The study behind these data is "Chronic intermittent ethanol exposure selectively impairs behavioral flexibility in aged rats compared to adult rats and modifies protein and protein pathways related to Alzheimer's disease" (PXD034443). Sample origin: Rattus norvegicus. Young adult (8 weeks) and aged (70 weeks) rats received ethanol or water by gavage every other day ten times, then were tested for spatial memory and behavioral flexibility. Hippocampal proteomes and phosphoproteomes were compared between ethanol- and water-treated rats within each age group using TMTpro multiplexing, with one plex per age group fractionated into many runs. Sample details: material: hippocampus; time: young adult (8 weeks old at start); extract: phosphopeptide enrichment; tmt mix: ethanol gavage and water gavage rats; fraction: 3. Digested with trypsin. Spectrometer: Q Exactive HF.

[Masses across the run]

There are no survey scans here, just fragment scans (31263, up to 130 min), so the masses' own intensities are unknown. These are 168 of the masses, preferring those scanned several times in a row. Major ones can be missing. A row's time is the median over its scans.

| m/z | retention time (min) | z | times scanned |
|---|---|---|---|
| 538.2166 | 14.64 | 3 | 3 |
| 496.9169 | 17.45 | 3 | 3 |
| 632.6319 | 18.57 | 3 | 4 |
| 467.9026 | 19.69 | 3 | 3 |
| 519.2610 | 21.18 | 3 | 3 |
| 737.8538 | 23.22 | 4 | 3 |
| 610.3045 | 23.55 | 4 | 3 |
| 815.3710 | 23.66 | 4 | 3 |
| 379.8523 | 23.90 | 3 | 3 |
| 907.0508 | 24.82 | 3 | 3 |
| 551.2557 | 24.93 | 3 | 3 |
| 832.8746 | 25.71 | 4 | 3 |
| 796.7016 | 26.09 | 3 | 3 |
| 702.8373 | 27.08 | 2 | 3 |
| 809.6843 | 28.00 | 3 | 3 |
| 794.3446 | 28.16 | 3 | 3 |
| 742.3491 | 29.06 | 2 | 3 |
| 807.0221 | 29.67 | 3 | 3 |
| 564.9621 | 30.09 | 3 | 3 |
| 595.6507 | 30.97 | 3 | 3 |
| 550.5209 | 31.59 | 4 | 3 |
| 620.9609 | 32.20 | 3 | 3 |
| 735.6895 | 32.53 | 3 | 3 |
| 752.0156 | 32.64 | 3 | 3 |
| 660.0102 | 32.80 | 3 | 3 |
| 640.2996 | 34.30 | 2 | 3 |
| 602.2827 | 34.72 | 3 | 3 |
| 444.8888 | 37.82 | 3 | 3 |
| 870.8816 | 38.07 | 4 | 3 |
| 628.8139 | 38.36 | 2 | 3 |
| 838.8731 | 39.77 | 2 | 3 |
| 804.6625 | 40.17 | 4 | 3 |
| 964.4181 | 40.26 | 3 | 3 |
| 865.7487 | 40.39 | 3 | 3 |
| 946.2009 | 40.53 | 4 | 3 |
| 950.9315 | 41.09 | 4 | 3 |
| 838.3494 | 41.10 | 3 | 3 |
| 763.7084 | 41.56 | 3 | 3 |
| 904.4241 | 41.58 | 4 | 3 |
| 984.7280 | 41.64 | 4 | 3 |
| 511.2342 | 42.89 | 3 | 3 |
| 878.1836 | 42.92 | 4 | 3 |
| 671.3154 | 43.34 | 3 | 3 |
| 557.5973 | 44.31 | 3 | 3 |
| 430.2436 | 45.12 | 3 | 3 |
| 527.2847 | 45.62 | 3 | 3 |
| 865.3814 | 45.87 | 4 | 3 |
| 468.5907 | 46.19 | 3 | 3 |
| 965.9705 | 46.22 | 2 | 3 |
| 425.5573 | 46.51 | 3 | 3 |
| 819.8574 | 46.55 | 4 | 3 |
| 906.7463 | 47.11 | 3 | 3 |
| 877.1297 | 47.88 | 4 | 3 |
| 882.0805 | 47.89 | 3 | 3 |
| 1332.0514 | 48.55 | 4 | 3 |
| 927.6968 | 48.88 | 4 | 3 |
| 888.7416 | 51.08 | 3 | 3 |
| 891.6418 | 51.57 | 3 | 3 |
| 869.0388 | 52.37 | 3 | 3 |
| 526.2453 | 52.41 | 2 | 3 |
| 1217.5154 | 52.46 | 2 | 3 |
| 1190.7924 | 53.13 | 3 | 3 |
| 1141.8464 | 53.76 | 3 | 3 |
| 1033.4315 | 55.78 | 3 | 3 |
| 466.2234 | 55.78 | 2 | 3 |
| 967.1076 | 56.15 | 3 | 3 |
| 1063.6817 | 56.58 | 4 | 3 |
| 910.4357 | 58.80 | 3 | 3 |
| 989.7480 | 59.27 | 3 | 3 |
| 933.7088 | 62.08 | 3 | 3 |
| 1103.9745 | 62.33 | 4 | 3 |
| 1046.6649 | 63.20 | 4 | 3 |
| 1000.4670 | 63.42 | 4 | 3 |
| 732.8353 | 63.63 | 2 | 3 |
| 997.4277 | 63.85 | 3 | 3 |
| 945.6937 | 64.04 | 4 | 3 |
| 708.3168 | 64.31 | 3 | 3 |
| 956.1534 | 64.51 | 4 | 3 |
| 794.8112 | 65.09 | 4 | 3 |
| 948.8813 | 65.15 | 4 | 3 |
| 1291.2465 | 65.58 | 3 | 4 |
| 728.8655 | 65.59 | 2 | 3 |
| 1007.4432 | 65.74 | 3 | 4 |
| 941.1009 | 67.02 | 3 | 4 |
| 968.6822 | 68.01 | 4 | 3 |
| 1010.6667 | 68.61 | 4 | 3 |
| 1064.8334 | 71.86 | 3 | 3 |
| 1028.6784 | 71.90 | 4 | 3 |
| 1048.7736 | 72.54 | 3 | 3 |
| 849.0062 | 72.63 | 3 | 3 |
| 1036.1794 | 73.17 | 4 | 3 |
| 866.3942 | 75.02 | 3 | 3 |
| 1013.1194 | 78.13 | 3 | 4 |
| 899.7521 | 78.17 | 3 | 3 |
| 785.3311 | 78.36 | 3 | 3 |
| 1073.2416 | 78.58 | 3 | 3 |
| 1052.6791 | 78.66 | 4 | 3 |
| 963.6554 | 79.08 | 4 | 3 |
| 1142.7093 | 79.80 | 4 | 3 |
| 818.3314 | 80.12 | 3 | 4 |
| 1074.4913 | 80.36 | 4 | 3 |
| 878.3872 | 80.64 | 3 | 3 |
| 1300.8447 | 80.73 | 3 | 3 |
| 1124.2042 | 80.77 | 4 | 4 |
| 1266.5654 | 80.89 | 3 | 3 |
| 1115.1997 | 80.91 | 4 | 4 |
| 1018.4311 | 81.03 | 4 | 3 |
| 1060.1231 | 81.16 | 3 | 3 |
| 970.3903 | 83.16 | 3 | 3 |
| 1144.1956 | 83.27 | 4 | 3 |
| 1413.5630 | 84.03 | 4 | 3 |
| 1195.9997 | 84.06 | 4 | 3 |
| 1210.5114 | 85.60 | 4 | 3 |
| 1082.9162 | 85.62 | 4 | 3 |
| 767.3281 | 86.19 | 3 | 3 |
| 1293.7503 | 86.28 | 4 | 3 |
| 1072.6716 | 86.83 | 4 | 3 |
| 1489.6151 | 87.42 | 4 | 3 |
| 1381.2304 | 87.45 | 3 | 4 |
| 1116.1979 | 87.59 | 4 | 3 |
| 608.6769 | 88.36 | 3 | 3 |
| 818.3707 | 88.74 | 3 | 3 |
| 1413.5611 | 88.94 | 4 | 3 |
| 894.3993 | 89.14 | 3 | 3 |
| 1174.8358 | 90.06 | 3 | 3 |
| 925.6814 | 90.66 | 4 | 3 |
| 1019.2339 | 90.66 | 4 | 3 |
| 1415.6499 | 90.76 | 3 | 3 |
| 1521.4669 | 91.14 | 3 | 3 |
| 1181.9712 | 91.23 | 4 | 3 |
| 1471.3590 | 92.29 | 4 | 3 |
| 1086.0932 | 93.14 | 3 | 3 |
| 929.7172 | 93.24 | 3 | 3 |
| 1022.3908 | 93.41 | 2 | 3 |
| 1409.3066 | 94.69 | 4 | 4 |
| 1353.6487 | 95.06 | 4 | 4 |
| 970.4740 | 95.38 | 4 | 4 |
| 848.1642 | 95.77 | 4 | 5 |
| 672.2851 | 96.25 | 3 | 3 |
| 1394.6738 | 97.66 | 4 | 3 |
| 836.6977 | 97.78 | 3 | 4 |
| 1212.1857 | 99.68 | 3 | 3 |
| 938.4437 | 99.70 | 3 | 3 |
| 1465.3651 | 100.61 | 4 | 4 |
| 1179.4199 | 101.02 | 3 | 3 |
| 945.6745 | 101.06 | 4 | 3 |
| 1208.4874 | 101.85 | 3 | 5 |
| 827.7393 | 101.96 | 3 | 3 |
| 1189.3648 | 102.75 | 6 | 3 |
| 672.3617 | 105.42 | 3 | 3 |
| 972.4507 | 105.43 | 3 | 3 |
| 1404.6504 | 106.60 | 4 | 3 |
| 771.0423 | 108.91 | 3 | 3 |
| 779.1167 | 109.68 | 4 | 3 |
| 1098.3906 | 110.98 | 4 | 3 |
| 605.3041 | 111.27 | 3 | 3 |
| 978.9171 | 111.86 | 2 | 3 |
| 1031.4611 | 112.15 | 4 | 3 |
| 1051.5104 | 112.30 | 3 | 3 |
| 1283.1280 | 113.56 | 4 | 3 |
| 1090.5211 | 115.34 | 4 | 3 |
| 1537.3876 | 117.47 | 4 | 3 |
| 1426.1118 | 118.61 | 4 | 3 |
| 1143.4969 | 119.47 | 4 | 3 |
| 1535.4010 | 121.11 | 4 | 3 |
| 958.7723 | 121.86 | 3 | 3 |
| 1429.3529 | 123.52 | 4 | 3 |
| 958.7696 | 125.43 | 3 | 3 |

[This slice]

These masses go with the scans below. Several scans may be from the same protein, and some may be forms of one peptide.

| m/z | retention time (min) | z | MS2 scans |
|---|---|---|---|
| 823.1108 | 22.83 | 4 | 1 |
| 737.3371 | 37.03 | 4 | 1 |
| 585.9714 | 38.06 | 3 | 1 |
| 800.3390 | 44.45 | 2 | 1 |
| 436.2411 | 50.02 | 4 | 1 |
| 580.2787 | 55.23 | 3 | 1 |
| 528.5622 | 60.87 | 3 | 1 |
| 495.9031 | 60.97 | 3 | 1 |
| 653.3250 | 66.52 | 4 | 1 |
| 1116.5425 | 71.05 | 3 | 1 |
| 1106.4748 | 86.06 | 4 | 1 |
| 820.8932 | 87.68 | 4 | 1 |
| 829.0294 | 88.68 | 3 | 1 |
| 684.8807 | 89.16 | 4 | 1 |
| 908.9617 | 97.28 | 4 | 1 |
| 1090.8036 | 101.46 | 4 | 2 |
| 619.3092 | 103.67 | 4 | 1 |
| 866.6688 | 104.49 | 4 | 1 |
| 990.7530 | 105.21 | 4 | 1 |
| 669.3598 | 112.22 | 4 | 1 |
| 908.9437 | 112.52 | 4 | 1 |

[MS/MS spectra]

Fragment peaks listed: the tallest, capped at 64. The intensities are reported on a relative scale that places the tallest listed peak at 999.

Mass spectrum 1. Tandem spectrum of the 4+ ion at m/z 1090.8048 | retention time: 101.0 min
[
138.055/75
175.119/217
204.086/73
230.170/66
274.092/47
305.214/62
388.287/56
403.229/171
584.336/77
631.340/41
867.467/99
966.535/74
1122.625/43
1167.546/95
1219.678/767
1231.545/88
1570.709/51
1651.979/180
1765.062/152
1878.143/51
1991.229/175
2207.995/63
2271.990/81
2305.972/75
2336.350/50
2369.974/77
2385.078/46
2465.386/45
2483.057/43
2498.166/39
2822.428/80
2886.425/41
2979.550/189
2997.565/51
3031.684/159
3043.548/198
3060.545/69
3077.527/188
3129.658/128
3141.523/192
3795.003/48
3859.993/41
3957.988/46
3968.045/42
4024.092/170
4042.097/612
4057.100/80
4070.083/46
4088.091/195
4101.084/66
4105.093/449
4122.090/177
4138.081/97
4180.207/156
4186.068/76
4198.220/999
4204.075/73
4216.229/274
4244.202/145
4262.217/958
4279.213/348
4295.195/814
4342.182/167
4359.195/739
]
Possible peptides:
  (tmtpro)-GSYM(ox)EVEDNRS(ph)QVETEDLILK(tmtpro)PGVVHVIDIDR	high, 85%
  something unlisted	very low, 15%
Annotated peaks: 175.119 = y1 +R, 403.229 = y3 +ID, 631.340 = y5 +ID, 867.467 = y7 +HV, 966.535 = y8 +V, 1122.625 = y10 +GV, 1219.678 = y11 +P, 1651.979 = y12 +K(tmtpro), 1765.062 = y13 +L, 1878.143 = y14 +I, 1991.229 = y15 +L, 2336.350 = y18 +TED, 2465.386 = y19 +E, 3129.658 = y24, 1231.545 = b8, 2369.974 = b17, 2483.057 = b18 +L, 3141.523 = b21 +ILK(tmtpro), 3957.988 = b29, 4186.068 = b31 +ID, 3031.684 = y24-H3PO4, 1167.546 = b8-CH4SO, 1570.709 = b11-H3PO4, 2271.990 = b17-H3PO4, 2305.972 = b17-CH4SO, 2385.078 = b18-H3PO4, 2498.166 = b19-H3PO4, 3043.548 = b21-H3PO4, 3077.527 = b21-CH4SO, 3859.993 = b29-H3PO4, 4088.091 = b31-H3PO4, 4122.090 = b31-CH4SO, 584.336 = a3, 305.214 = intact tag

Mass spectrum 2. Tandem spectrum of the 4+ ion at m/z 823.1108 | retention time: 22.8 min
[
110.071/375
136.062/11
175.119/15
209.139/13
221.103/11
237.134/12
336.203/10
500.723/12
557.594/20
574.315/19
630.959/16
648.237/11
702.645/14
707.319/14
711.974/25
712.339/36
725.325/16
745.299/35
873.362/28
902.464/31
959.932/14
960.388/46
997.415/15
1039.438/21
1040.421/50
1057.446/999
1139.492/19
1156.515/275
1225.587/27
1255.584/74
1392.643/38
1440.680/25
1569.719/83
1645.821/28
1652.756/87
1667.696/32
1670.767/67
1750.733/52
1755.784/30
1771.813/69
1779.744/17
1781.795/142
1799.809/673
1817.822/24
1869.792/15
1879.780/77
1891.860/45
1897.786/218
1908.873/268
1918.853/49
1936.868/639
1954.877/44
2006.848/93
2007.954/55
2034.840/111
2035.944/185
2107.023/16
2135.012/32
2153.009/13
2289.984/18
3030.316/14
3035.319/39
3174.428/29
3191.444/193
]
Possible peptides:
  (tmtpro)-AES(ph)GRN(deam)HGESQETEHVVPSQSEC(cam)HGR	high, 90%
Annotated peaks: 175.119 = y1 +R, 745.299 = y6, 873.362 = y7 +Q, 960.388 = y8 +S, 1057.446 = y9 +P, 1156.515 = y10 +V, 1255.584 = y11 +V, 1392.643 = y12 +H, 2289.984 = y20, 500.723 = b6²⁺, 1667.696 = b12, 1897.786 = b14 +TE, 2034.840 = b15 +H, 711.974 = b16³⁺ +V, 1039.438 = y9-H2O, 1040.421 = y9-NH3, 1139.492 = y10-NH3, 574.315 = b3-H3PO4, 902.464 = b6-H3PO4, 1225.587 = b9-H3PO4, 1440.680 = b11-H3PO4, 1569.719 = b12-H3PO4, 1670.767 = b13-H3PO4, 1750.733 = b13-H2O, 1799.809 = b14-H3PO4, 1879.780 = b14-H2O, 1936.868 = b15-H3PO4, 2035.944 = b16-H3PO4, 2135.012 = b17-H3PO4, 1869.792 = a14, 2006.848 = a15, 209.139 = internal HV-CO, 237.134 = internal HV, 336.203 = internal HVV, 110.071 = immonium H

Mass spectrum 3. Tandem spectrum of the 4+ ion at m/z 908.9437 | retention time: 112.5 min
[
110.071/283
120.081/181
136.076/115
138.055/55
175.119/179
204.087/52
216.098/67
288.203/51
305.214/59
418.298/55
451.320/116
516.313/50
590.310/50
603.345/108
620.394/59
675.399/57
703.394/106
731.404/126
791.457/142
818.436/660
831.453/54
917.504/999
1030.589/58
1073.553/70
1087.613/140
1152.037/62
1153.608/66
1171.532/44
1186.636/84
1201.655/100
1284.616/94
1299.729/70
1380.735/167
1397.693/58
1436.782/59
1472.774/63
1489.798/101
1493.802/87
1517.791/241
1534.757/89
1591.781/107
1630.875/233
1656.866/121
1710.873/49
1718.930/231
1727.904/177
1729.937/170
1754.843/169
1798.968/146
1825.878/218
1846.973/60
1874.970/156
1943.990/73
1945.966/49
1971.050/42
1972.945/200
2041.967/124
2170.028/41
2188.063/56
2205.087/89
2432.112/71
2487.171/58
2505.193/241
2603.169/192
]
Possible peptides:
  (tmtpro)-S(ph)ESLQQNLLHGYAFSQDENGIVSQSEVIR	moderate, 70%
  (tmtpro)-SES(ph)LQQNLLHGYAFSQDENGIVSQSEVIR	very low, 30%
The fragments leave the site open.
Annotated peaks (top candidate): 175.119 = y1 +R, 288.203 = y2 +I, 516.313 = y4 +EV, 603.345 = y5 +S, 731.404 = y6 +Q, 818.436 = y7 +S, 917.504 = y8 +V, 1030.589 = y9 +I, 1087.613 = y10 +G, 1201.655 = y11 +N, 2041.967 = y18, 1171.532 = b7, 1284.616 = b8 +L, 1397.693 = b9 +L, 1534.757 = b10 +H, 1591.781 = b11 +G, 1754.843 = b12 +Y, 1825.878 = b13 +A, 1972.945 = b14 +F, 1152.037 = b17²⁺ +SQD, 2432.112 = b18 +E, 2603.169 = b20 +NG, 590.310 = b3-H3PO4, 703.394 = b4-H3PO4, 831.453 = b5-H3PO4, 1073.553 = b7-H3PO4, 1186.636 = b8-H3PO4, 1299.729 = b9-H3PO4, 1436.782 = b10-H3PO4, 1493.802 = b11-H3PO4, 1656.866 = b12-H3PO4, 1727.904 = b13-H3PO4, 1874.970 = b14-H3PO4, 2170.028 = b16-H2O, 2205.087 = b17-H3PO4, 2505.193 = b20-H3PO4, 216.098 = internal SQ, 110.071 = immonium H, 120.081 = immonium F, 136.076 = immonium Y, 305.214 = intact tag

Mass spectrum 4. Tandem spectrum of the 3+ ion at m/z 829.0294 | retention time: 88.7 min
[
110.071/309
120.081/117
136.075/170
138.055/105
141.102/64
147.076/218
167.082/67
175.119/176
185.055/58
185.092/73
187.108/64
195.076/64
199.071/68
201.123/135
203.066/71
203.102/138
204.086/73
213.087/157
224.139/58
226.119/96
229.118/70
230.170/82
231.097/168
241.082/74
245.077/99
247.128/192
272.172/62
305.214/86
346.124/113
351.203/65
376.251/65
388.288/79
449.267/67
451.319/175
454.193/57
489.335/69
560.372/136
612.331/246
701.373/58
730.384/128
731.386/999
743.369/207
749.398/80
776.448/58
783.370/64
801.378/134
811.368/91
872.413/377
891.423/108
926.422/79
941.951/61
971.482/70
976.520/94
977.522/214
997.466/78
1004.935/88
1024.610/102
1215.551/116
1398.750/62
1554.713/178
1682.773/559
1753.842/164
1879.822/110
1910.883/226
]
Possible peptides:
  (tmtpro)-GSYMEVEDNRS(ph)QVETEDL	very high, 99%
Annotated peaks: 247.128 = y2 +DL, 449.267 = b2 +(tmtpro)-GS, 612.331 = b3 +Y, 743.369 = b4 +M, 872.413 = b5 +E, 971.482 = b6 +V, 1215.551 = b8 +ED, 1879.822 = b13, 1004.935 = b14²⁺ +E, 229.118 = y2-H2O, 1554.713 = b11-H3PO4, 1682.773 = b12-H3PO4, 891.423 = b13-H3PO4²⁺, 1910.883 = b14-H3PO4, 346.124 = internal TED, 136.075 = immonium Y, 305.214 = intact tag

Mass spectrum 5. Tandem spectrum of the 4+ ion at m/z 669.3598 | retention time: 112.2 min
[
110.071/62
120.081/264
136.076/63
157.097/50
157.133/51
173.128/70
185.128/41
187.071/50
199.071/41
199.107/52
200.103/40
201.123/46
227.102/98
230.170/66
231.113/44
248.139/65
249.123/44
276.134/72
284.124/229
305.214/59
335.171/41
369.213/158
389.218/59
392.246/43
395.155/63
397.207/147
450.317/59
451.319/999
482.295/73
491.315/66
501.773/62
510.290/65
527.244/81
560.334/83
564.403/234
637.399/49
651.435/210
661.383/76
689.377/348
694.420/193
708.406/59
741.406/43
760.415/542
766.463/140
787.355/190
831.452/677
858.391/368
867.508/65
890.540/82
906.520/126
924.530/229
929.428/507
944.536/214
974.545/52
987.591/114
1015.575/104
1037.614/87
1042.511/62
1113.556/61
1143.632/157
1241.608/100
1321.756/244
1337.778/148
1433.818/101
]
Possible peptides:
  (tmtpro)-SVS(ph)EAALAQPEGLLGTDSLK(tmtpro)	very high, 99%
Annotated peaks: 451.319 = y1 +K(tmtpro), 564.403 = y2 +L, 651.435 = y3 +S, 766.463 = y4 +D, 867.508 = y5 +T, 924.530 = y6 +G, 1037.614 = y7 +L, 1433.818 = y11, 944.536 = y16²⁺, 392.246 = b1 +(tmtpro)-S, 491.315 = b2 +V, 787.355 = b4 +S(ph)E, 858.391 = b5 +A, 929.428 = b6 +A, 1042.511 = b7 +L, 1113.556 = b8 +A, 1241.608 = b9 +Q, 906.520 = y6-H2O, 708.406 = y11-H2O²⁺, 560.334 = b3-H3PO4, 689.377 = b4-H3PO4, 760.415 = b5-H3PO4, 831.452 = b6-H3PO4, 1015.575 = b8-H3PO4, 1143.632 = b9-H3PO4, 157.133 = internal AL-CO, 173.128 = internal SL-CO, 185.128 = internal AL, 187.071 = internal EG, 199.107 = internal PE-CO, 200.103 = internal AQ, 201.123 = internal SL, 227.102 = internal PE, 284.124 = internal PEG, 397.207 = internal PEGL, 510.290 = internal PEGLL, 305.214 = intact tag

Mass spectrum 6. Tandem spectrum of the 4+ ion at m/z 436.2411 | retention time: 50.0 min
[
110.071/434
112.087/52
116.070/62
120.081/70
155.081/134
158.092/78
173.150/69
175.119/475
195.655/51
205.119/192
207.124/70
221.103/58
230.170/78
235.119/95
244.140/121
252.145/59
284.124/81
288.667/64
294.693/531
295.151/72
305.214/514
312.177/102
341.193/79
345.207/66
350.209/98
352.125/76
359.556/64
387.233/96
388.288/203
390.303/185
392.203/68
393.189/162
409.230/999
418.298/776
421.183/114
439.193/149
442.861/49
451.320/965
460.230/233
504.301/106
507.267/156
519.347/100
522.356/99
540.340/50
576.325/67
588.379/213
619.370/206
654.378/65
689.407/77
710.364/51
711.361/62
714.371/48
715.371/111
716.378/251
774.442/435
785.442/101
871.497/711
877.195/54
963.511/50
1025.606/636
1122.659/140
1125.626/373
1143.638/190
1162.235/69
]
Possible peptides:
  (tmtpro)-LTPSRPS(ph)PLPHR	very high, 98%
Annotated peaks: 175.119 = y1 +R, 312.177 = y2 +H, 409.230 = y3 +P, 205.119 = y3²⁺, 619.370 = y5 +PL, 418.298 = b1 +(tmtpro)-L, 519.347 = b2 +T, 158.092 = y1-NH3, 295.151 = y2-NH3, 392.203 = y3-NH3, 504.301 = y4-H2O, 785.442 = y7-H3PO4, 1125.626 = y10-H3PO4, 1025.606 = b7-H3PO4, 1122.659 = b8-H3PO4, 390.303 = a1, 207.124 = internal PH-CO, 235.119 = internal PH, 244.140 = internal SR, 341.193 = internal PSR, 110.071 = immonium H, 112.087 = immonium R-NH3, 305.214 = intact tag

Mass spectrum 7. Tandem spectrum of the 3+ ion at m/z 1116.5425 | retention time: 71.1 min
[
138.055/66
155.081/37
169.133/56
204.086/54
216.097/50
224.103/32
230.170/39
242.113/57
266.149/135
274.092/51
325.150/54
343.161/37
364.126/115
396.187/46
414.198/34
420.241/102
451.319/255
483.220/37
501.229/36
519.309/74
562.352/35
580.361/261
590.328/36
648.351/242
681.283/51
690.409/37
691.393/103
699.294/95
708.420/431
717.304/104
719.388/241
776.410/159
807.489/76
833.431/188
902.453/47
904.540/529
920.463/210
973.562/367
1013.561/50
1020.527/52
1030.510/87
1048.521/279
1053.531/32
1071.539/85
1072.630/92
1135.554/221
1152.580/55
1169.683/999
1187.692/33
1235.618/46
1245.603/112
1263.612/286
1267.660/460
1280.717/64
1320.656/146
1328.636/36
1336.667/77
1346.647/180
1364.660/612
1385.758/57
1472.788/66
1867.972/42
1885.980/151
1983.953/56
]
Possible peptides:
  (tmtpro)-DVEAGGSQSQTPGSTASSEPVS(ph)PVQEK(tmtpro)	very high, 99%
Annotated peaks: 451.319 = y1 +K(tmtpro), 580.361 = y2 +E, 708.420 = y3 +Q, 807.489 = y4 +V, 904.540 = y5 +P, 1071.539 = y6 +S(ph), 1267.660 = y8 +PV, 1983.953 = y16, 420.241 = b1 +(tmtpro)-D, 519.309 = b2 +V, 648.351 = b3 +E, 719.388 = b4 +A, 776.410 = b5 +G, 833.431 = b6 +G, 920.463 = b7 +S, 1048.521 = b8 +Q, 1135.554 = b9 +S, 1263.612 = b10 +Q, 1364.660 = b11 +T, 562.352 = y2-H2O, 690.409 = y3-H2O, 691.393 = y3-NH3, 973.562 = y6-H3PO4, 1053.531 = y6-H2O, 1072.630 = y7-H3PO4, 1169.683 = y8-H3PO4, 1385.758 = y10-H3PO4, 1472.788 = y11-H3PO4, 1885.980 = y16-H3PO4, 902.453 = b7-H2O, 1030.510 = b8-H2O, 1245.603 = b10-H2O, 1346.647 = b11-H2O, 1020.527 = a8, 1235.618 = a10, 1336.667 = a11, 155.081 = internal PG, 216.097 = internal SQ, 224.103 = internal PGS-H2O, 242.113 = internal PGS, 343.161 = internal TPGS, 364.126 = internal PVS(ph), 414.198 = internal SQTP, 501.229 = internal PGSTAS

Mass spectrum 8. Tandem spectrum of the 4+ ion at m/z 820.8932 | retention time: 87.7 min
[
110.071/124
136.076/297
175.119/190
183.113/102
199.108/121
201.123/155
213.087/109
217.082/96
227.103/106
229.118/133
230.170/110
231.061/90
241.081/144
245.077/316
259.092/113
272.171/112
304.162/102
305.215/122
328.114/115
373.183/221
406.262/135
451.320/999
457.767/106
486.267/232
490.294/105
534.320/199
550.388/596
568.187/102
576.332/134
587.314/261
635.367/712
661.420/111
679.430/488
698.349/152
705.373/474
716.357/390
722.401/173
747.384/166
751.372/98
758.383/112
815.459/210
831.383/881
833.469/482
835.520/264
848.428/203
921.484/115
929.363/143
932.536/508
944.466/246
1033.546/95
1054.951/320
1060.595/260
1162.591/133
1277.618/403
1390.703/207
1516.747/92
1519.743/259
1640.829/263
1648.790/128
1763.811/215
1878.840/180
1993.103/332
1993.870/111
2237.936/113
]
Possible peptides:
  (tmtpro)-TQTPTVQEES(ph)EEEEVDETGVEVK(tmtpro)	moderate, 80%
  (tmtpro)-TQTPTVQEESEEEEVDET(ph)GVEVK(tmtpro)	very low, 20%
The fragments leave the site open.
Annotated peaks (top candidate): 451.320 = y1 +K(tmtpro), 550.388 = y2 +V, 679.430 = y3 +E, 835.520 = y5 +GV, 406.262 = b1 +(tmtpro)-T, 534.320 = b2 +Q, 635.367 = b3 +T, 833.469 = b5 +PT, 932.536 = b6 +V, 1060.595 = b7 +Q, 661.420 = y3-H2O, 815.459 = b5-H2O, 1516.747 = b11-H3PO4, 305.215 = intact tag

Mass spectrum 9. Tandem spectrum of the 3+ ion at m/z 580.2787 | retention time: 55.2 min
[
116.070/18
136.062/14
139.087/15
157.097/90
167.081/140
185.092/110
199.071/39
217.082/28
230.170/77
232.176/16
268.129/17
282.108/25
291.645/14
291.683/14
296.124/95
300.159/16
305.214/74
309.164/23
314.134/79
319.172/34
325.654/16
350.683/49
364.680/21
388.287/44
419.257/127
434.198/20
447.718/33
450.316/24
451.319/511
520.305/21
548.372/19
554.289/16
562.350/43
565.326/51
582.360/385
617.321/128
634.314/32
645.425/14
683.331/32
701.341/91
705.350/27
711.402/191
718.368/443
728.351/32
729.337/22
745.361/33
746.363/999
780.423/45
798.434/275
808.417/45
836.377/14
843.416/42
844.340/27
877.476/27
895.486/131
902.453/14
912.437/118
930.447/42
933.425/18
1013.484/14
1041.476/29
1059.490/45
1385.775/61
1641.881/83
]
Possible peptides:
  (tmtpro)-NES(ph)EPSEMK(tmtpro)	very high, 99%
Annotated peaks: 451.319 = y1 +K(tmtpro), 582.360 = y2 +M, 291.683 = y2²⁺, 711.402 = y3 +E, 798.434 = y4 +S, 895.486 = y5 +P, 419.257 = b1 +(tmtpro)-N, 844.340 = b4 +ES(ph)E, 780.423 = y4-H2O, 877.476 = y5-H2O, 617.321 = b3-H3PO4, 746.363 = b4-H3PO4, 843.416 = b5-H3PO4, 930.447 = b6-H3PO4, 1059.490 = b7-H3PO4, 520.305 = a2, 157.097 = internal PS-CO, 167.081 = internal PS-H2O, 185.092 = internal PS, 199.071 = internal SE-H2O, 217.082 = internal SE, 296.124 = internal EPS-H2O, 314.134 = internal EPS, 305.214 = intact tag

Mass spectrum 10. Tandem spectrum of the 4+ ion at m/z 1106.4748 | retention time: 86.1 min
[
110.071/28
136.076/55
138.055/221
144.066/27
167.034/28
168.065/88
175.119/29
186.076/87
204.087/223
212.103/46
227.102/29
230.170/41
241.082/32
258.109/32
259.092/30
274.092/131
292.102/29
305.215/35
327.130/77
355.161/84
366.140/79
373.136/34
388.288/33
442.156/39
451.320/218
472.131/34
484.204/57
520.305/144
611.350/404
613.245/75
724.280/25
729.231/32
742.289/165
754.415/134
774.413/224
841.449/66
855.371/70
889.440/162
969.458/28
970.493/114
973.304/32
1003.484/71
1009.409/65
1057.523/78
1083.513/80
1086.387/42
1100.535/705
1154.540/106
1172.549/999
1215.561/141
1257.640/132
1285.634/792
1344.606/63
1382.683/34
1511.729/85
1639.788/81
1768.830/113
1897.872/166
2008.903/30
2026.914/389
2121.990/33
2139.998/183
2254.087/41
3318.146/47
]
Possible peptides:
  (tmtpro)-GSAPHSESDIPEQEEEILGS(ph)DDDEQEDPNDYC(cam)K(tmtpro)	very high, 99%
Annotated peaks: 451.320 = y1 +K(tmtpro), 611.350 = y2 +C(cam), 774.413 = y3 +Y, 889.440 = y4 +D, 1003.484 = y5 +N, 1100.535 = y6 +P, 1215.561 = y7 +D, 1344.606 = y8 +E, 520.305 = b3 +(tmtpro)-GSA, 754.415 = b5 +PH, 841.449 = b6 +S, 970.493 = b7 +E, 1057.523 = b8 +S, 1172.549 = b9 +D, 1285.634 = b10 +I, 1382.683 = b11 +P, 1511.729 = b12 +E, 1639.788 = b13 +Q, 1768.830 = b14 +E, 1897.872 = b15 +E, 2026.914 = b16 +E, 2139.998 = b17 +I, 1083.513 = y6-NH3, 1154.540 = b9-H2O, 2008.903 = b16-H2O, 2121.990 = b17-H2O, 1257.640 = a10, 212.103 = internal PN, 227.102 = internal PE, 241.082 = internal EE-H2O, 258.109 = internal EQ, 259.092 = internal EE, 327.130 = internal DPN, 355.161 = internal PEQ, 373.136 = internal DEQ, 442.156 = internal DPND, 484.204 = internal PEQE, 613.245 = internal PEQEE, 742.289 = internal PEQEEE, 110.071 = immonium H, 136.076 = immonium Y, 305.215 = intact tag

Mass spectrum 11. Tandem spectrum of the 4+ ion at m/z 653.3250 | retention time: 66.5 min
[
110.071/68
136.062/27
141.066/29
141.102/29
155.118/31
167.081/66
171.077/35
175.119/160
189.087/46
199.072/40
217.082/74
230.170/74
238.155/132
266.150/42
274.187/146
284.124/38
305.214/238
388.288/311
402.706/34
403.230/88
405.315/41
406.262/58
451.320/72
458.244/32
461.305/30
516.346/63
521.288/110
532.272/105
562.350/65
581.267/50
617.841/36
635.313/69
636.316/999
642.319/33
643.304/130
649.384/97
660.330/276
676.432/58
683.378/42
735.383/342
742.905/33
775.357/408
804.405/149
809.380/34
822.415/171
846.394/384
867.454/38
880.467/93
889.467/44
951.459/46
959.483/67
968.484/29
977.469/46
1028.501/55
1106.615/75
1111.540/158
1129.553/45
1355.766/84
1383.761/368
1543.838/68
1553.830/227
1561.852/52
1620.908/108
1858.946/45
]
Possible peptides:
  (tmtpro)-TDDVSEK(tmtpro)TS(ph)LADQEEVR	very high, 98%
Annotated peaks: 175.119 = y1 +R, 274.187 = y2 +V, 403.230 = y3 +E, 532.272 = y4 +E, 660.330 = y5 +Q, 775.357 = y6 +D, 846.394 = y7 +A, 959.483 = y8 +L, 406.262 = b1 +(tmtpro)-T, 521.288 = b2 +D, 636.316 = b3 +D, 735.383 = b4 +V, 822.415 = b5 +S, 951.459 = b6 +E, 1383.761 = b7 +K(tmtpro), 742.905 = b8²⁺ +T, 642.319 = y5-H2O, 643.304 = y5-NH3, 1028.501 = y9-H3PO4, 1129.553 = y10-H3PO4, 1561.852 = y11-H3PO4, 889.467 = y13-H3PO4²⁺, 804.405 = b5-H2O, 683.378 = b7-H2O²⁺, 1553.830 = b9-H3PO4, 1355.766 = a7, 189.087 = internal SE-CO, 199.072 = internal SE-H2O, 217.082 = internal SE, 562.350 = internal EK(tmtpro), 649.384 = internal SEK(tmtpro), 305.214 = intact tag

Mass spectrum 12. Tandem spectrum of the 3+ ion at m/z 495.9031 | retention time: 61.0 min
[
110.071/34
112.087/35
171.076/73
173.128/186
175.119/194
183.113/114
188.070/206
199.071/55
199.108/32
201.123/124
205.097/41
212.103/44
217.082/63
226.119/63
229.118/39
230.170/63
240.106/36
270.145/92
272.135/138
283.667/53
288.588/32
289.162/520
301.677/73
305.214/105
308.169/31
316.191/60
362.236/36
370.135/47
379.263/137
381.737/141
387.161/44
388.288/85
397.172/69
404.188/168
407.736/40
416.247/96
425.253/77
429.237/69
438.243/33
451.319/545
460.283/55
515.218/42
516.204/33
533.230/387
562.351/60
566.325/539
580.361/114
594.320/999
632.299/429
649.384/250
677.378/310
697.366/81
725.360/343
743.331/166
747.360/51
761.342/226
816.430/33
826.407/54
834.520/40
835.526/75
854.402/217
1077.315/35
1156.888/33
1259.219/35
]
Possible peptides:
  (tmtpro)-GS(-h2o)YMEVEDNR	high, 90%
Annotated peaks: 175.119 = y1 +R, 289.162 = y2 +N, 404.188 = y3 +D, 533.230 = y4 +E, 632.299 = y5 +V, 761.342 = y6 +E, 362.236 = b1 +(tmtpro)-G, 594.320 = b3 +S(-h2o)Y, 725.360 = b4 +M, 854.402 = b5 +E, 272.135 = y2-NH3, 387.161 = y3-NH3, 515.218 = y4-H2O, 516.204 = y4-NH3, 743.331 = y6-H2O, 566.325 = a3, 697.366 = a4, 826.407 = a5, 201.123 = internal EV-CO, 229.118 = internal EV, 112.087 = immonium R-NH3, 305.214 = intact tag

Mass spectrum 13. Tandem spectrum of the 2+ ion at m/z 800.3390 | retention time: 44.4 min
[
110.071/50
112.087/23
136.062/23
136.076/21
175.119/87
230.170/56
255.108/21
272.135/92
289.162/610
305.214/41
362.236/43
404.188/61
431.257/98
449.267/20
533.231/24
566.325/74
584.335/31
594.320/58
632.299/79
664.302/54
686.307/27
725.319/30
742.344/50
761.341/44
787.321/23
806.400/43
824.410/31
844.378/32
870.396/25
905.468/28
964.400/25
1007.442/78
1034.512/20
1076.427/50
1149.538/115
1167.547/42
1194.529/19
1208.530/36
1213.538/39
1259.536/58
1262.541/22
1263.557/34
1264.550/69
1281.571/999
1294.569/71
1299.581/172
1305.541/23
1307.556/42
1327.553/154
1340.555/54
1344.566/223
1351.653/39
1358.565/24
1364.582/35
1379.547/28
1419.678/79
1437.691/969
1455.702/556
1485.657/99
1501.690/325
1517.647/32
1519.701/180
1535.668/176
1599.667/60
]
Relative to scan 12, the neutral mass is about 113.98 Da heavier. Recurring here: that scan's b1, y1, y2, y3, y4, y5 and y6.
Possible peptides:
  (tmtpro)-GS(ph)YM(ox)EVEDNR	very high, 99%
Annotated peaks: 175.119 = y1 +R, 289.162 = y2 +N, 404.188 = y3 +D, 533.231 = y4 +E, 632.299 = y5 +V, 761.341 = y6 +E, 362.236 = b1 +(tmtpro)-G, 272.135 = y2-NH3, 844.378 = y7-CH4SO, 1007.442 = y8-CH4SO, 431.257 = b2-H3PO4, 594.320 = b3-H3PO4, 870.396 = b5-H3PO4, 1213.538 = b8-H3PO4, 664.302 = a3, 1599.667 = parent, 112.087 = immonium R-NH3, 136.076 = immonium Y, 305.214 = intact tag

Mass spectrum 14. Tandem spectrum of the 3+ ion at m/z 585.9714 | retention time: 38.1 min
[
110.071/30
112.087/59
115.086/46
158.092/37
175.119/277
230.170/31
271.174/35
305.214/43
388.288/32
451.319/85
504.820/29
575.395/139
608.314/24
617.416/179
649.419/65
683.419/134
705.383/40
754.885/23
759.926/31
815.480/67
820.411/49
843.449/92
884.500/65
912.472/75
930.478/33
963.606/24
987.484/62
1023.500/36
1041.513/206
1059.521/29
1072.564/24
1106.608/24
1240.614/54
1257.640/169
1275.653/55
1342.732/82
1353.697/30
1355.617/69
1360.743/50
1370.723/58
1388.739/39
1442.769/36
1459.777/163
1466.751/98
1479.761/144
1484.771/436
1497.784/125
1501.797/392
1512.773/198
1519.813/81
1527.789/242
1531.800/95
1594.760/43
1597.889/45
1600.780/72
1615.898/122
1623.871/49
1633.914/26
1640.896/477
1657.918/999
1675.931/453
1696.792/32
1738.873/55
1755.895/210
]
Possible peptides:
  (tmtpro)-RRES(ph)C(cam)PANILR	very high, 99%
Annotated peaks: 175.119 = y1 +R, 683.419 = y6, 843.449 = y7 +C(cam), 617.416 = b2 +(tmtpro)-RR, 1355.617 = b8, 158.092 = y1-NH3, 271.174 = y2-NH3, 912.472 = y8-H3PO4, 1041.513 = y9-H3PO4, 815.480 = b4-H3PO4, 1072.564 = b6-H3PO4, 1257.640 = b8-H3PO4, 1370.723 = b9-H3PO4, 1755.895 = parent, 112.087 = immonium R-NH3, 305.214 = intact tag

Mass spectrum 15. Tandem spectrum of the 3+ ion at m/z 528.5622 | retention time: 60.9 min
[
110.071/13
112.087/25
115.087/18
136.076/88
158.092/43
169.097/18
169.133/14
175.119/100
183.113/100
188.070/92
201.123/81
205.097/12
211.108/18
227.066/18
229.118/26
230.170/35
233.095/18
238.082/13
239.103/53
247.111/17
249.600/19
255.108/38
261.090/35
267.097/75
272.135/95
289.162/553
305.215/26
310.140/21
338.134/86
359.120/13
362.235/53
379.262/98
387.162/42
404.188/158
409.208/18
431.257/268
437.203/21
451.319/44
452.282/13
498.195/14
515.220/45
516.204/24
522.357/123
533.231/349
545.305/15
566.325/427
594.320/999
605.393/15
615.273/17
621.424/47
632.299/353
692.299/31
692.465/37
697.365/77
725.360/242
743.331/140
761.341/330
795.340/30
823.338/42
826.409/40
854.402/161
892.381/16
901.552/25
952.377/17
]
Against scan 13, the neutral mass is about 16.00 Da lighter. Recurring here: scan 13's b1, y1, y2, y3, y4, y5 and y6.
Possible peptides:
  (tmtpro)-GS(ph)YMEVEDNR	very high, 99%
Annotated peaks: 175.119 = y1 +R, 289.162 = y2 +N, 404.188 = y3 +D, 533.231 = y4 +E, 632.299 = y5 +V, 761.341 = y6 +E, 892.381 = y7 +M, 362.235 = b1 +(tmtpro)-G, 692.299 = b3 +S(ph)Y, 823.338 = b4 +M, 952.377 = b5 +E, 158.092 = y1-NH3, 272.135 = y2-NH3, 387.162 = y3-NH3, 515.220 = y4-H2O, 516.204 = y4-NH3, 615.273 = y5-NH3, 743.331 = y6-H2O, 431.257 = b2-H3PO4, 594.320 = b3-H3PO4, 725.360 = b4-H3PO4, 854.402 = b5-H3PO4, 795.340 = a4, 201.123 = internal EV-CO, 211.108 = internal EV-H2O, 229.118 = internal EV, 233.095 = internal ME-CO, 261.090 = internal ME, 359.120 = internal EDN, 112.087 = immonium R-NH3, 136.076 = immonium Y, 305.215 = intact tag

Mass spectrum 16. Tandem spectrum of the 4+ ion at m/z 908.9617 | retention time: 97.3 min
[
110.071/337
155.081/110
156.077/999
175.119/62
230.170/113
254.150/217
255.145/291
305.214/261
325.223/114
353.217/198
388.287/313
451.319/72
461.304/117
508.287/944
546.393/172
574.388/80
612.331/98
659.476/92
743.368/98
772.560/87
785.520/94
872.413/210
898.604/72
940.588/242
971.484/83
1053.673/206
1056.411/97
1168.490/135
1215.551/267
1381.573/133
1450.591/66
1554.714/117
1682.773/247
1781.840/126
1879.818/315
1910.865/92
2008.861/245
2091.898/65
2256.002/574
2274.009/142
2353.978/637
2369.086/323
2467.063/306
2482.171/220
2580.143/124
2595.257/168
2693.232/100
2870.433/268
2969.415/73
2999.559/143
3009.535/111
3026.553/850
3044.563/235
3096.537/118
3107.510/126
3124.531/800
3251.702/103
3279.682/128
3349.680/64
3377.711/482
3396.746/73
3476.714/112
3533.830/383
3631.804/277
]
Against scan 4, this peptide measures about 1147.75 Da heavier. Shared peaks include that scan's b3, b4, b5, b6, b8 and b13.
Possible peptides:
  (tmtpro)-GSYMEVEDNRS(ph)QVETEDLILK(tmtpro)PGVVH	very high, 98%
Annotated peaks: 156.077 = y1 +H, 255.145 = y2 +V, 508.287 = y5 +PGV, 940.588 = y6 +K(tmtpro), 1053.673 = y7 +L, 612.331 = b3 +(tmtpro)-GSY, 743.368 = b4 +M, 872.413 = b5 +E, 971.484 = b6 +V, 1215.551 = b8 +ED, 1879.818 = b13, 2008.861 = b14 +E, 2353.978 = b17 +TED, 2467.063 = b18 +L, 2580.143 = b19 +I, 2693.232 = b20 +L, 1554.714 = b11-H3PO4, 1682.773 = b12-H3PO4, 1781.840 = b13-H3PO4, 2091.898 = b15-H2O, 2256.002 = b17-H3PO4, 1168.490 = b17-H2O²⁺, 2369.086 = b18-H3PO4, 2482.171 = b19-H3PO4, 2595.257 = b20-H3PO4, 3107.510 = b21-H2O, 155.081 = internal PG, 254.150 = internal PGV, 353.217 = internal PGVV, 546.393 = internal LK(tmtpro), 659.476 = internal ILK(tmtpro), 772.560 = internal LILK(tmtpro), 110.071 = immonium H, 305.214 = intact tag

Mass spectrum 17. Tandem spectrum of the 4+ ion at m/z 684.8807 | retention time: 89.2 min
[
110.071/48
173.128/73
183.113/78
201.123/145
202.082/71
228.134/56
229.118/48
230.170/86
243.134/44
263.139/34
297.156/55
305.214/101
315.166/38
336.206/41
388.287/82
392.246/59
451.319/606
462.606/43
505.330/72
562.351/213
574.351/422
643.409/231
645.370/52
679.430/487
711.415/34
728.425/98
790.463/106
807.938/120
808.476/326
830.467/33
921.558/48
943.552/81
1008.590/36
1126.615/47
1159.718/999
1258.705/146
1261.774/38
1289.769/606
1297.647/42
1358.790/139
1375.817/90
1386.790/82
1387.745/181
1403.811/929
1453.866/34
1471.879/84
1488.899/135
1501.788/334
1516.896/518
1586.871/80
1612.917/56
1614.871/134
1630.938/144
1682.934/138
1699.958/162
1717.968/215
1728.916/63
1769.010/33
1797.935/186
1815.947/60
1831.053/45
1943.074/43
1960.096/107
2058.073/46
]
Possible peptides:
  (tmtpro)-SLS(ph)PGK(tmtpro)ENINSLEVEK(tmtpro)	very high, 99%
Annotated peaks: 451.319 = y1 +K(tmtpro), 679.430 = y3 +VE, 808.476 = y4 +E, 921.558 = y5 +L, 1008.590 = y6 +S, 392.246 = b1 +(tmtpro)-S, 505.330 = b2 +L, 1258.705 = b6, 1387.745 = b7 +E, 1501.788 = b8 +N, 1614.871 = b9 +I, 807.938 = b9²⁺, 1728.916 = b10 +N, 1815.947 = b11 +S, 2058.073 = b13 +LE, 562.351 = y2-H2O, 790.463 = y4-H2O, 574.351 = b3-H3PO4, 728.425 = b5-H3PO4, 1289.769 = b7-H3PO4, 1403.811 = b8-H3PO4, 1516.896 = b9-H3PO4, 1630.938 = b10-H3PO4, 1717.968 = b11-H3PO4, 1797.935 = b11-H2O, 1831.053 = b12-H3PO4, 1960.096 = b13-H3PO4, 1586.871 = a9, 173.128 = internal SL-CO, 183.113 = internal SL-H2O, 201.123 = internal SL, 202.082 = internal NS, 228.134 = internal NI, 229.118 = internal EV, 243.134 = internal LE, 297.156 = internal INS-H2O, 315.166 = internal INS, 830.467 = internal PGK(tmtpro)EN, 943.552 = internal PGK(tmtpro)ENI, 305.214 = intact tag

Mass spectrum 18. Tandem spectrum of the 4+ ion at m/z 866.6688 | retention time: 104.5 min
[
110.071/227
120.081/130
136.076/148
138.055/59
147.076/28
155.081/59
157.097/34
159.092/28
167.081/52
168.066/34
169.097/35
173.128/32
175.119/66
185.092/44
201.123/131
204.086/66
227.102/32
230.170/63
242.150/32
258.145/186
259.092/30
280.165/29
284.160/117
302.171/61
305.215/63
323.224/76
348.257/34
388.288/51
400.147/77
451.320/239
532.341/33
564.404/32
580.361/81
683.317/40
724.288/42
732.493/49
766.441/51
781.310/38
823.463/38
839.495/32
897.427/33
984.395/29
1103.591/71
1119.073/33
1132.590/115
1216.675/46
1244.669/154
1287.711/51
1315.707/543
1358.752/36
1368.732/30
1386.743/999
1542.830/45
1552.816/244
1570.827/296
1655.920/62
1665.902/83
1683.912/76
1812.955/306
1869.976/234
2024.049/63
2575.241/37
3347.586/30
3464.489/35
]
Possible peptides:
  (tmtpro)-RPSHEGYLAAPSLEGPGPDGDGQMQLVTS(ph)L	high, 85%
  something unlisted	very low, 15%
Annotated peaks: 400.147 = y3 +TS(ph)L, 1244.669 = b8, 1315.707 = b9 +A, 1386.743 = b10 +A, 1570.827 = b12 +PS, 1683.912 = b13 +L, 1812.955 = b14 +E, 1869.976 = b15 +G, 2024.049 = b17 +PG, 201.123 = y2-H3PO4, 302.171 = y3-H3PO4, 1368.732 = b10-H2O, 1552.816 = b12-H2O, 1665.902 = b13-H2O, 2575.241 = b23-H2O, 1216.675 = a8, 1287.711 = a9, 1358.752 = a10, 1542.830 = a12, 1655.920 = a13, 155.081 = internal GP, 157.097 = internal PS-CO, 167.081 = internal PS-H2O, 169.097 = internal AP, 185.092 = internal PS, 242.150 = internal QL, 110.071 = immonium H, 136.076 = immonium Y, 305.215 = intact tag

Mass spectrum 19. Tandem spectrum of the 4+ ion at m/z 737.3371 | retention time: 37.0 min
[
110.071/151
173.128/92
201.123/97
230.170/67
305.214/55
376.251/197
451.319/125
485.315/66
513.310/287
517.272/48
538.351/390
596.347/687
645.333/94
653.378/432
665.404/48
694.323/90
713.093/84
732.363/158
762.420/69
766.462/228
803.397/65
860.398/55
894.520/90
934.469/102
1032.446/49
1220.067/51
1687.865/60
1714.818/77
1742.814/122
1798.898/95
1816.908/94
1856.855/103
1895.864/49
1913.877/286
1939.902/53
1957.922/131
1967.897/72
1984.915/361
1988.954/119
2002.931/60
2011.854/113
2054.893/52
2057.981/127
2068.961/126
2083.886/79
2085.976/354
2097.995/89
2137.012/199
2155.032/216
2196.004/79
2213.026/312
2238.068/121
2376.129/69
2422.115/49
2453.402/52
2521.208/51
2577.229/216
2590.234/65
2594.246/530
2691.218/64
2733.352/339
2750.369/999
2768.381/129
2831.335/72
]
Possible peptides:
  (tmtpro)-AHT(ph)PS(ph)GDEQEREHNGALDSK(tmtpro)	very high, 99%
Annotated peaks: 451.319 = y1 +K(tmtpro), 538.351 = y2 +S, 653.378 = y3 +D, 766.462 = y4 +L, 894.520 = y6 +GA, 1687.865 = y12, 1816.908 = y13 +E, 1988.954 = y15 +GD, 376.251 = b1 +(tmtpro)-A, 513.310 = b2 +H, 694.323 = b3 +T(ph), 1798.898 = y13-H2O, 2057.981 = y16-H3PO4, 2155.032 = y17-H3PO4, 596.347 = b3-H3PO4, 860.398 = b5-H3PO4, 1032.446 = b7-H3PO4, 2011.854 = b15-H3PO4, 485.315 = a2, 110.071 = immonium H, 305.214 = intact tag

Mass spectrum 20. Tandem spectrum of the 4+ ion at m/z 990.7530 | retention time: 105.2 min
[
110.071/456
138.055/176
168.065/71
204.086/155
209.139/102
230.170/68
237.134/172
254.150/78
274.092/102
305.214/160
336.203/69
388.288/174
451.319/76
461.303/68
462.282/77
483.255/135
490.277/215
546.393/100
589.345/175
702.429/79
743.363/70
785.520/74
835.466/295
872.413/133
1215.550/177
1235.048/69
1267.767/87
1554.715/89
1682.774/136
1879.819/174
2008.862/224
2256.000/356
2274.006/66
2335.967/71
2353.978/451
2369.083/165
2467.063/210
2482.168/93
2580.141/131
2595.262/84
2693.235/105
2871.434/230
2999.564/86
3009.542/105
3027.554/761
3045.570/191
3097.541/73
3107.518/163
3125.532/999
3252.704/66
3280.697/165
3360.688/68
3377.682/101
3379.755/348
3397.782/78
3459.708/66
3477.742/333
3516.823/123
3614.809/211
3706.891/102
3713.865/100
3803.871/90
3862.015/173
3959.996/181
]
Compared with scan 16, this peptide measures about 327.17 Da heavier. Shared peaks include scan 16's b5, b8, b13, b14, b17, b18, b19 and b20. Moved by the same mass: that scan's y5 to 835.466 (y8 here), y6 to 1267.767 (y9 here).
Possible peptides:
  (tmtpro)-GSYMEVEDNRS(ph)QVETEDLILK(tmtpro)PGVVHVID	very high, 98%
Annotated peaks: 483.255 = y4, 835.466 = y8, 1267.767 = y9 +K(tmtpro), 872.413 = b5, 1215.550 = b8 +VED, 1879.819 = b13, 2008.862 = b14 +E, 2353.978 = b17 +TED, 2467.063 = b18 +L, 2580.141 = b19 +I, 2693.235 = b20 +L, 3125.532 = b21 +K(tmtpro), 3477.742 = b25, 3614.809 = b26 +H, 3713.865 = b27 +V, 1554.715 = b11-H3PO4, 1682.774 = b12-H3PO4, 2256.000 = b17-H3PO4, 2335.967 = b17-H2O, 2369.083 = b18-H3PO4, 2482.168 = b19-H3PO4, 2595.262 = b20-H3PO4, 3027.554 = b21-H3PO4, 3107.518 = b21-H2O, 3280.697 = b24-H3PO4, 3360.688 = b24-H2O, 3379.755 = b25-H3PO4, 3459.708 = b25-H2O, 3516.823 = b26-H3PO4, 3097.541 = a21, 3959.996 = parent, 209.139 = internal VH-CO, 237.134 = internal VH, 254.150 = internal PGV, 336.203 = internal VVH, 490.277 = internal PGVVH, 546.393 = internal LK(tmtpro), 589.345 = internal PGVVHV, 110.071 = immonium H, 305.214 = intact tag

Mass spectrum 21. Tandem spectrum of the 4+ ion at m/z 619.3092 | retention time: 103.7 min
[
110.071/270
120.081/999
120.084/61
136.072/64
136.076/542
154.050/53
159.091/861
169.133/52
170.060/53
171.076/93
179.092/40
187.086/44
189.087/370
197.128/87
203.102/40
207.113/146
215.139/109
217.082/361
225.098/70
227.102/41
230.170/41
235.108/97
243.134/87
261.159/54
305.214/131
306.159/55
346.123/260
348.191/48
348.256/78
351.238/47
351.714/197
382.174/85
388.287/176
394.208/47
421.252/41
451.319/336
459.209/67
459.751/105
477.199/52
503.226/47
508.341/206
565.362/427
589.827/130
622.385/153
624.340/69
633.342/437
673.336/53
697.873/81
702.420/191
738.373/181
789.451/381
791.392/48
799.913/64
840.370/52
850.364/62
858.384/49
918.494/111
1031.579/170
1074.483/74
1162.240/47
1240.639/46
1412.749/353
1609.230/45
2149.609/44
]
Possible peptides:
  SEEITTGSAWFSFLESHNK(tmtpro)	very high, 99%
Annotated peaks: 451.319 = y1 +K(tmtpro), 565.362 = y2 +N, 702.420 = y3 +H, 351.714 = y3²⁺, 789.451 = y4 +S, 918.494 = y5 +E, 459.751 = y5²⁺, 1031.579 = y6 +L, 589.827 = y7²⁺ +F, 633.342 = y8²⁺ +S, 1412.749 = y9 +F, 799.913 = y10²⁺ +W, 217.082 = b2 +SE, 346.123 = b3 +E, 459.209 = b4 +I, 624.340 = y8-H2O²⁺, 697.873 = y9-H2O²⁺, 858.384 = b9-H2O, 189.087 = a2, 197.128 = internal IT-H2O, 203.102 = internal TT, 207.113 = internal FS-CO, 215.139 = internal IT, 225.098 = internal SH, 235.108 = internal FS, 243.134 = internal EI, 261.159 = internal FL, 348.191 = internal SFL, 382.174 = internal FSF, 110.071 = immonium H, 120.081 = immonium F, 159.091 = immonium W, 305.214 = intact tag

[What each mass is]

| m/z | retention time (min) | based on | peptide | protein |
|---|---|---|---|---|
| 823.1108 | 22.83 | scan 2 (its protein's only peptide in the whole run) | (tmtpro)-AES(ph)GRN(deam)HGESQETEHVVPSQSEC(cam)HGR | Fam13c (rests on one peptide) |
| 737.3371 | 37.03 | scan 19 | (tmtpro)-AHT(ph)PS(ph)GDEQEREHNGALDSK(tmtpro) | Srpk1 |
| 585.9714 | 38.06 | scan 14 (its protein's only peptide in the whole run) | (tmtpro)-RRES(ph)C(cam)PANILR | Fmn1 (rests on one peptide) |
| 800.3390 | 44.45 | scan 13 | (tmtpro)-GS(ph)YM(ox)EVEDNR | Aqp4 |
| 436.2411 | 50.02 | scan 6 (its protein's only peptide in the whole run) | (tmtpro)-LTPSRPS(ph)PLPHR | Khdrbs1 (rests on one peptide) |
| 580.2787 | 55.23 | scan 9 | (tmtpro)-NES(ph)EPSEMK(tmtpro) | Arhgap32 |
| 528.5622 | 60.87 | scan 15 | (tmtpro)-GS(ph)YMEVEDNR | Aqp4 |
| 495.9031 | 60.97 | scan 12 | (tmtpro)-GS(-h2o)YMEVEDNR | Aqp4 |
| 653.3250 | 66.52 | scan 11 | (tmtpro)-TDDVSEK(tmtpro)TS(ph)LADQEEVR | Atp8a1 |
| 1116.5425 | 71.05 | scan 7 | (tmtpro)-DVEAGGSQSQTPGSTASSEPVS(ph)PVQEK(tmtpro) | Arhgap32 |
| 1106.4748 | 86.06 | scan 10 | (tmtpro)-GSAPHSESDIPEQEEEILGS(ph)DDDEQEDPNDYC(cam)K(tmtpro) | Srpk1 |
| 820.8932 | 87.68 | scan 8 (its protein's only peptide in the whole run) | (tmtpro)-TQTPTVQEES(ph)EEEEVDETGVEVK(tmtpro) (site uncertain) | Naca (rests on one peptide) |
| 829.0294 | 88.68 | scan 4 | (tmtpro)-GSYMEVEDNRS(ph)QVETEDL | Aqp4 |
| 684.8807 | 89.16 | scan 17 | (tmtpro)-SLS(ph)PGK(tmtpro)ENINSLEVEK(tmtpro) | Pnn |
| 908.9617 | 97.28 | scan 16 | (tmtpro)-GSYMEVEDNRS(ph)QVETEDLILK(tmtpro)PGVVH | Aqp4 |
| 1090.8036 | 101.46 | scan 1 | (tmtpro)-GSYM(ox)EVEDNRS(ph)QVETEDLILK(tmtpro)PGVVHVIDIDR | Aqp4 |
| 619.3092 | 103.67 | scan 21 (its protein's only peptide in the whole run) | SEEITTGSAWFSFLESHNK(tmtpro) | Pea15 (rests on one peptide) |
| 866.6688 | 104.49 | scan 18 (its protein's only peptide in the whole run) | (tmtpro)-RPSHEGYLAAPSLEGPGPDGDGQMQLVTS(ph)L | Adgrl1 (rests on one peptide) |
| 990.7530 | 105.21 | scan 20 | (tmtpro)-GSYMEVEDNRS(ph)QVETEDLILK(tmtpro)PGVVHVID | Aqp4 |
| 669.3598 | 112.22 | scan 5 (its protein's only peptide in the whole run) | (tmtpro)-SVS(ph)EAALAQPEGLLGTDSLK(tmtpro) | Lipe (rests on one peptide) |
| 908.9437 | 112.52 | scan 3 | (tmtpro)-S(ph)ESLQQNLLHGYAFSQDENGIVSQSEVIR (site uncertain) | Atp8a1 |

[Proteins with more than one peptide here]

- Scans 1, 4, 12, 13, 15, 16 and 20: 5 peptides of Aquaporin-4 (Aqp4, P47863). These scans cover residues 275-306 of its 323 residues.
- Scans 3 and 11: 2 peptides of Phospholipid-transporting ATPase (Atp8a1, A6JDA0). These scans cover residues 21-37 and 1048-1076 of its 1088 residues.
- Scans 7 and 9: 2 peptides of Rho GTPase activating protein 32 (Arhgap32, A0ABK0LN08). These scans cover residues 705-713 and 860-886 of its 2112 residues.
- Scans 10 and 19: 2 peptides of SRSF protein kinase 1 (Srpk1, A0A9K3Y6Q8). These scans cover residues 32-64 and 451-470 of its 655 residues.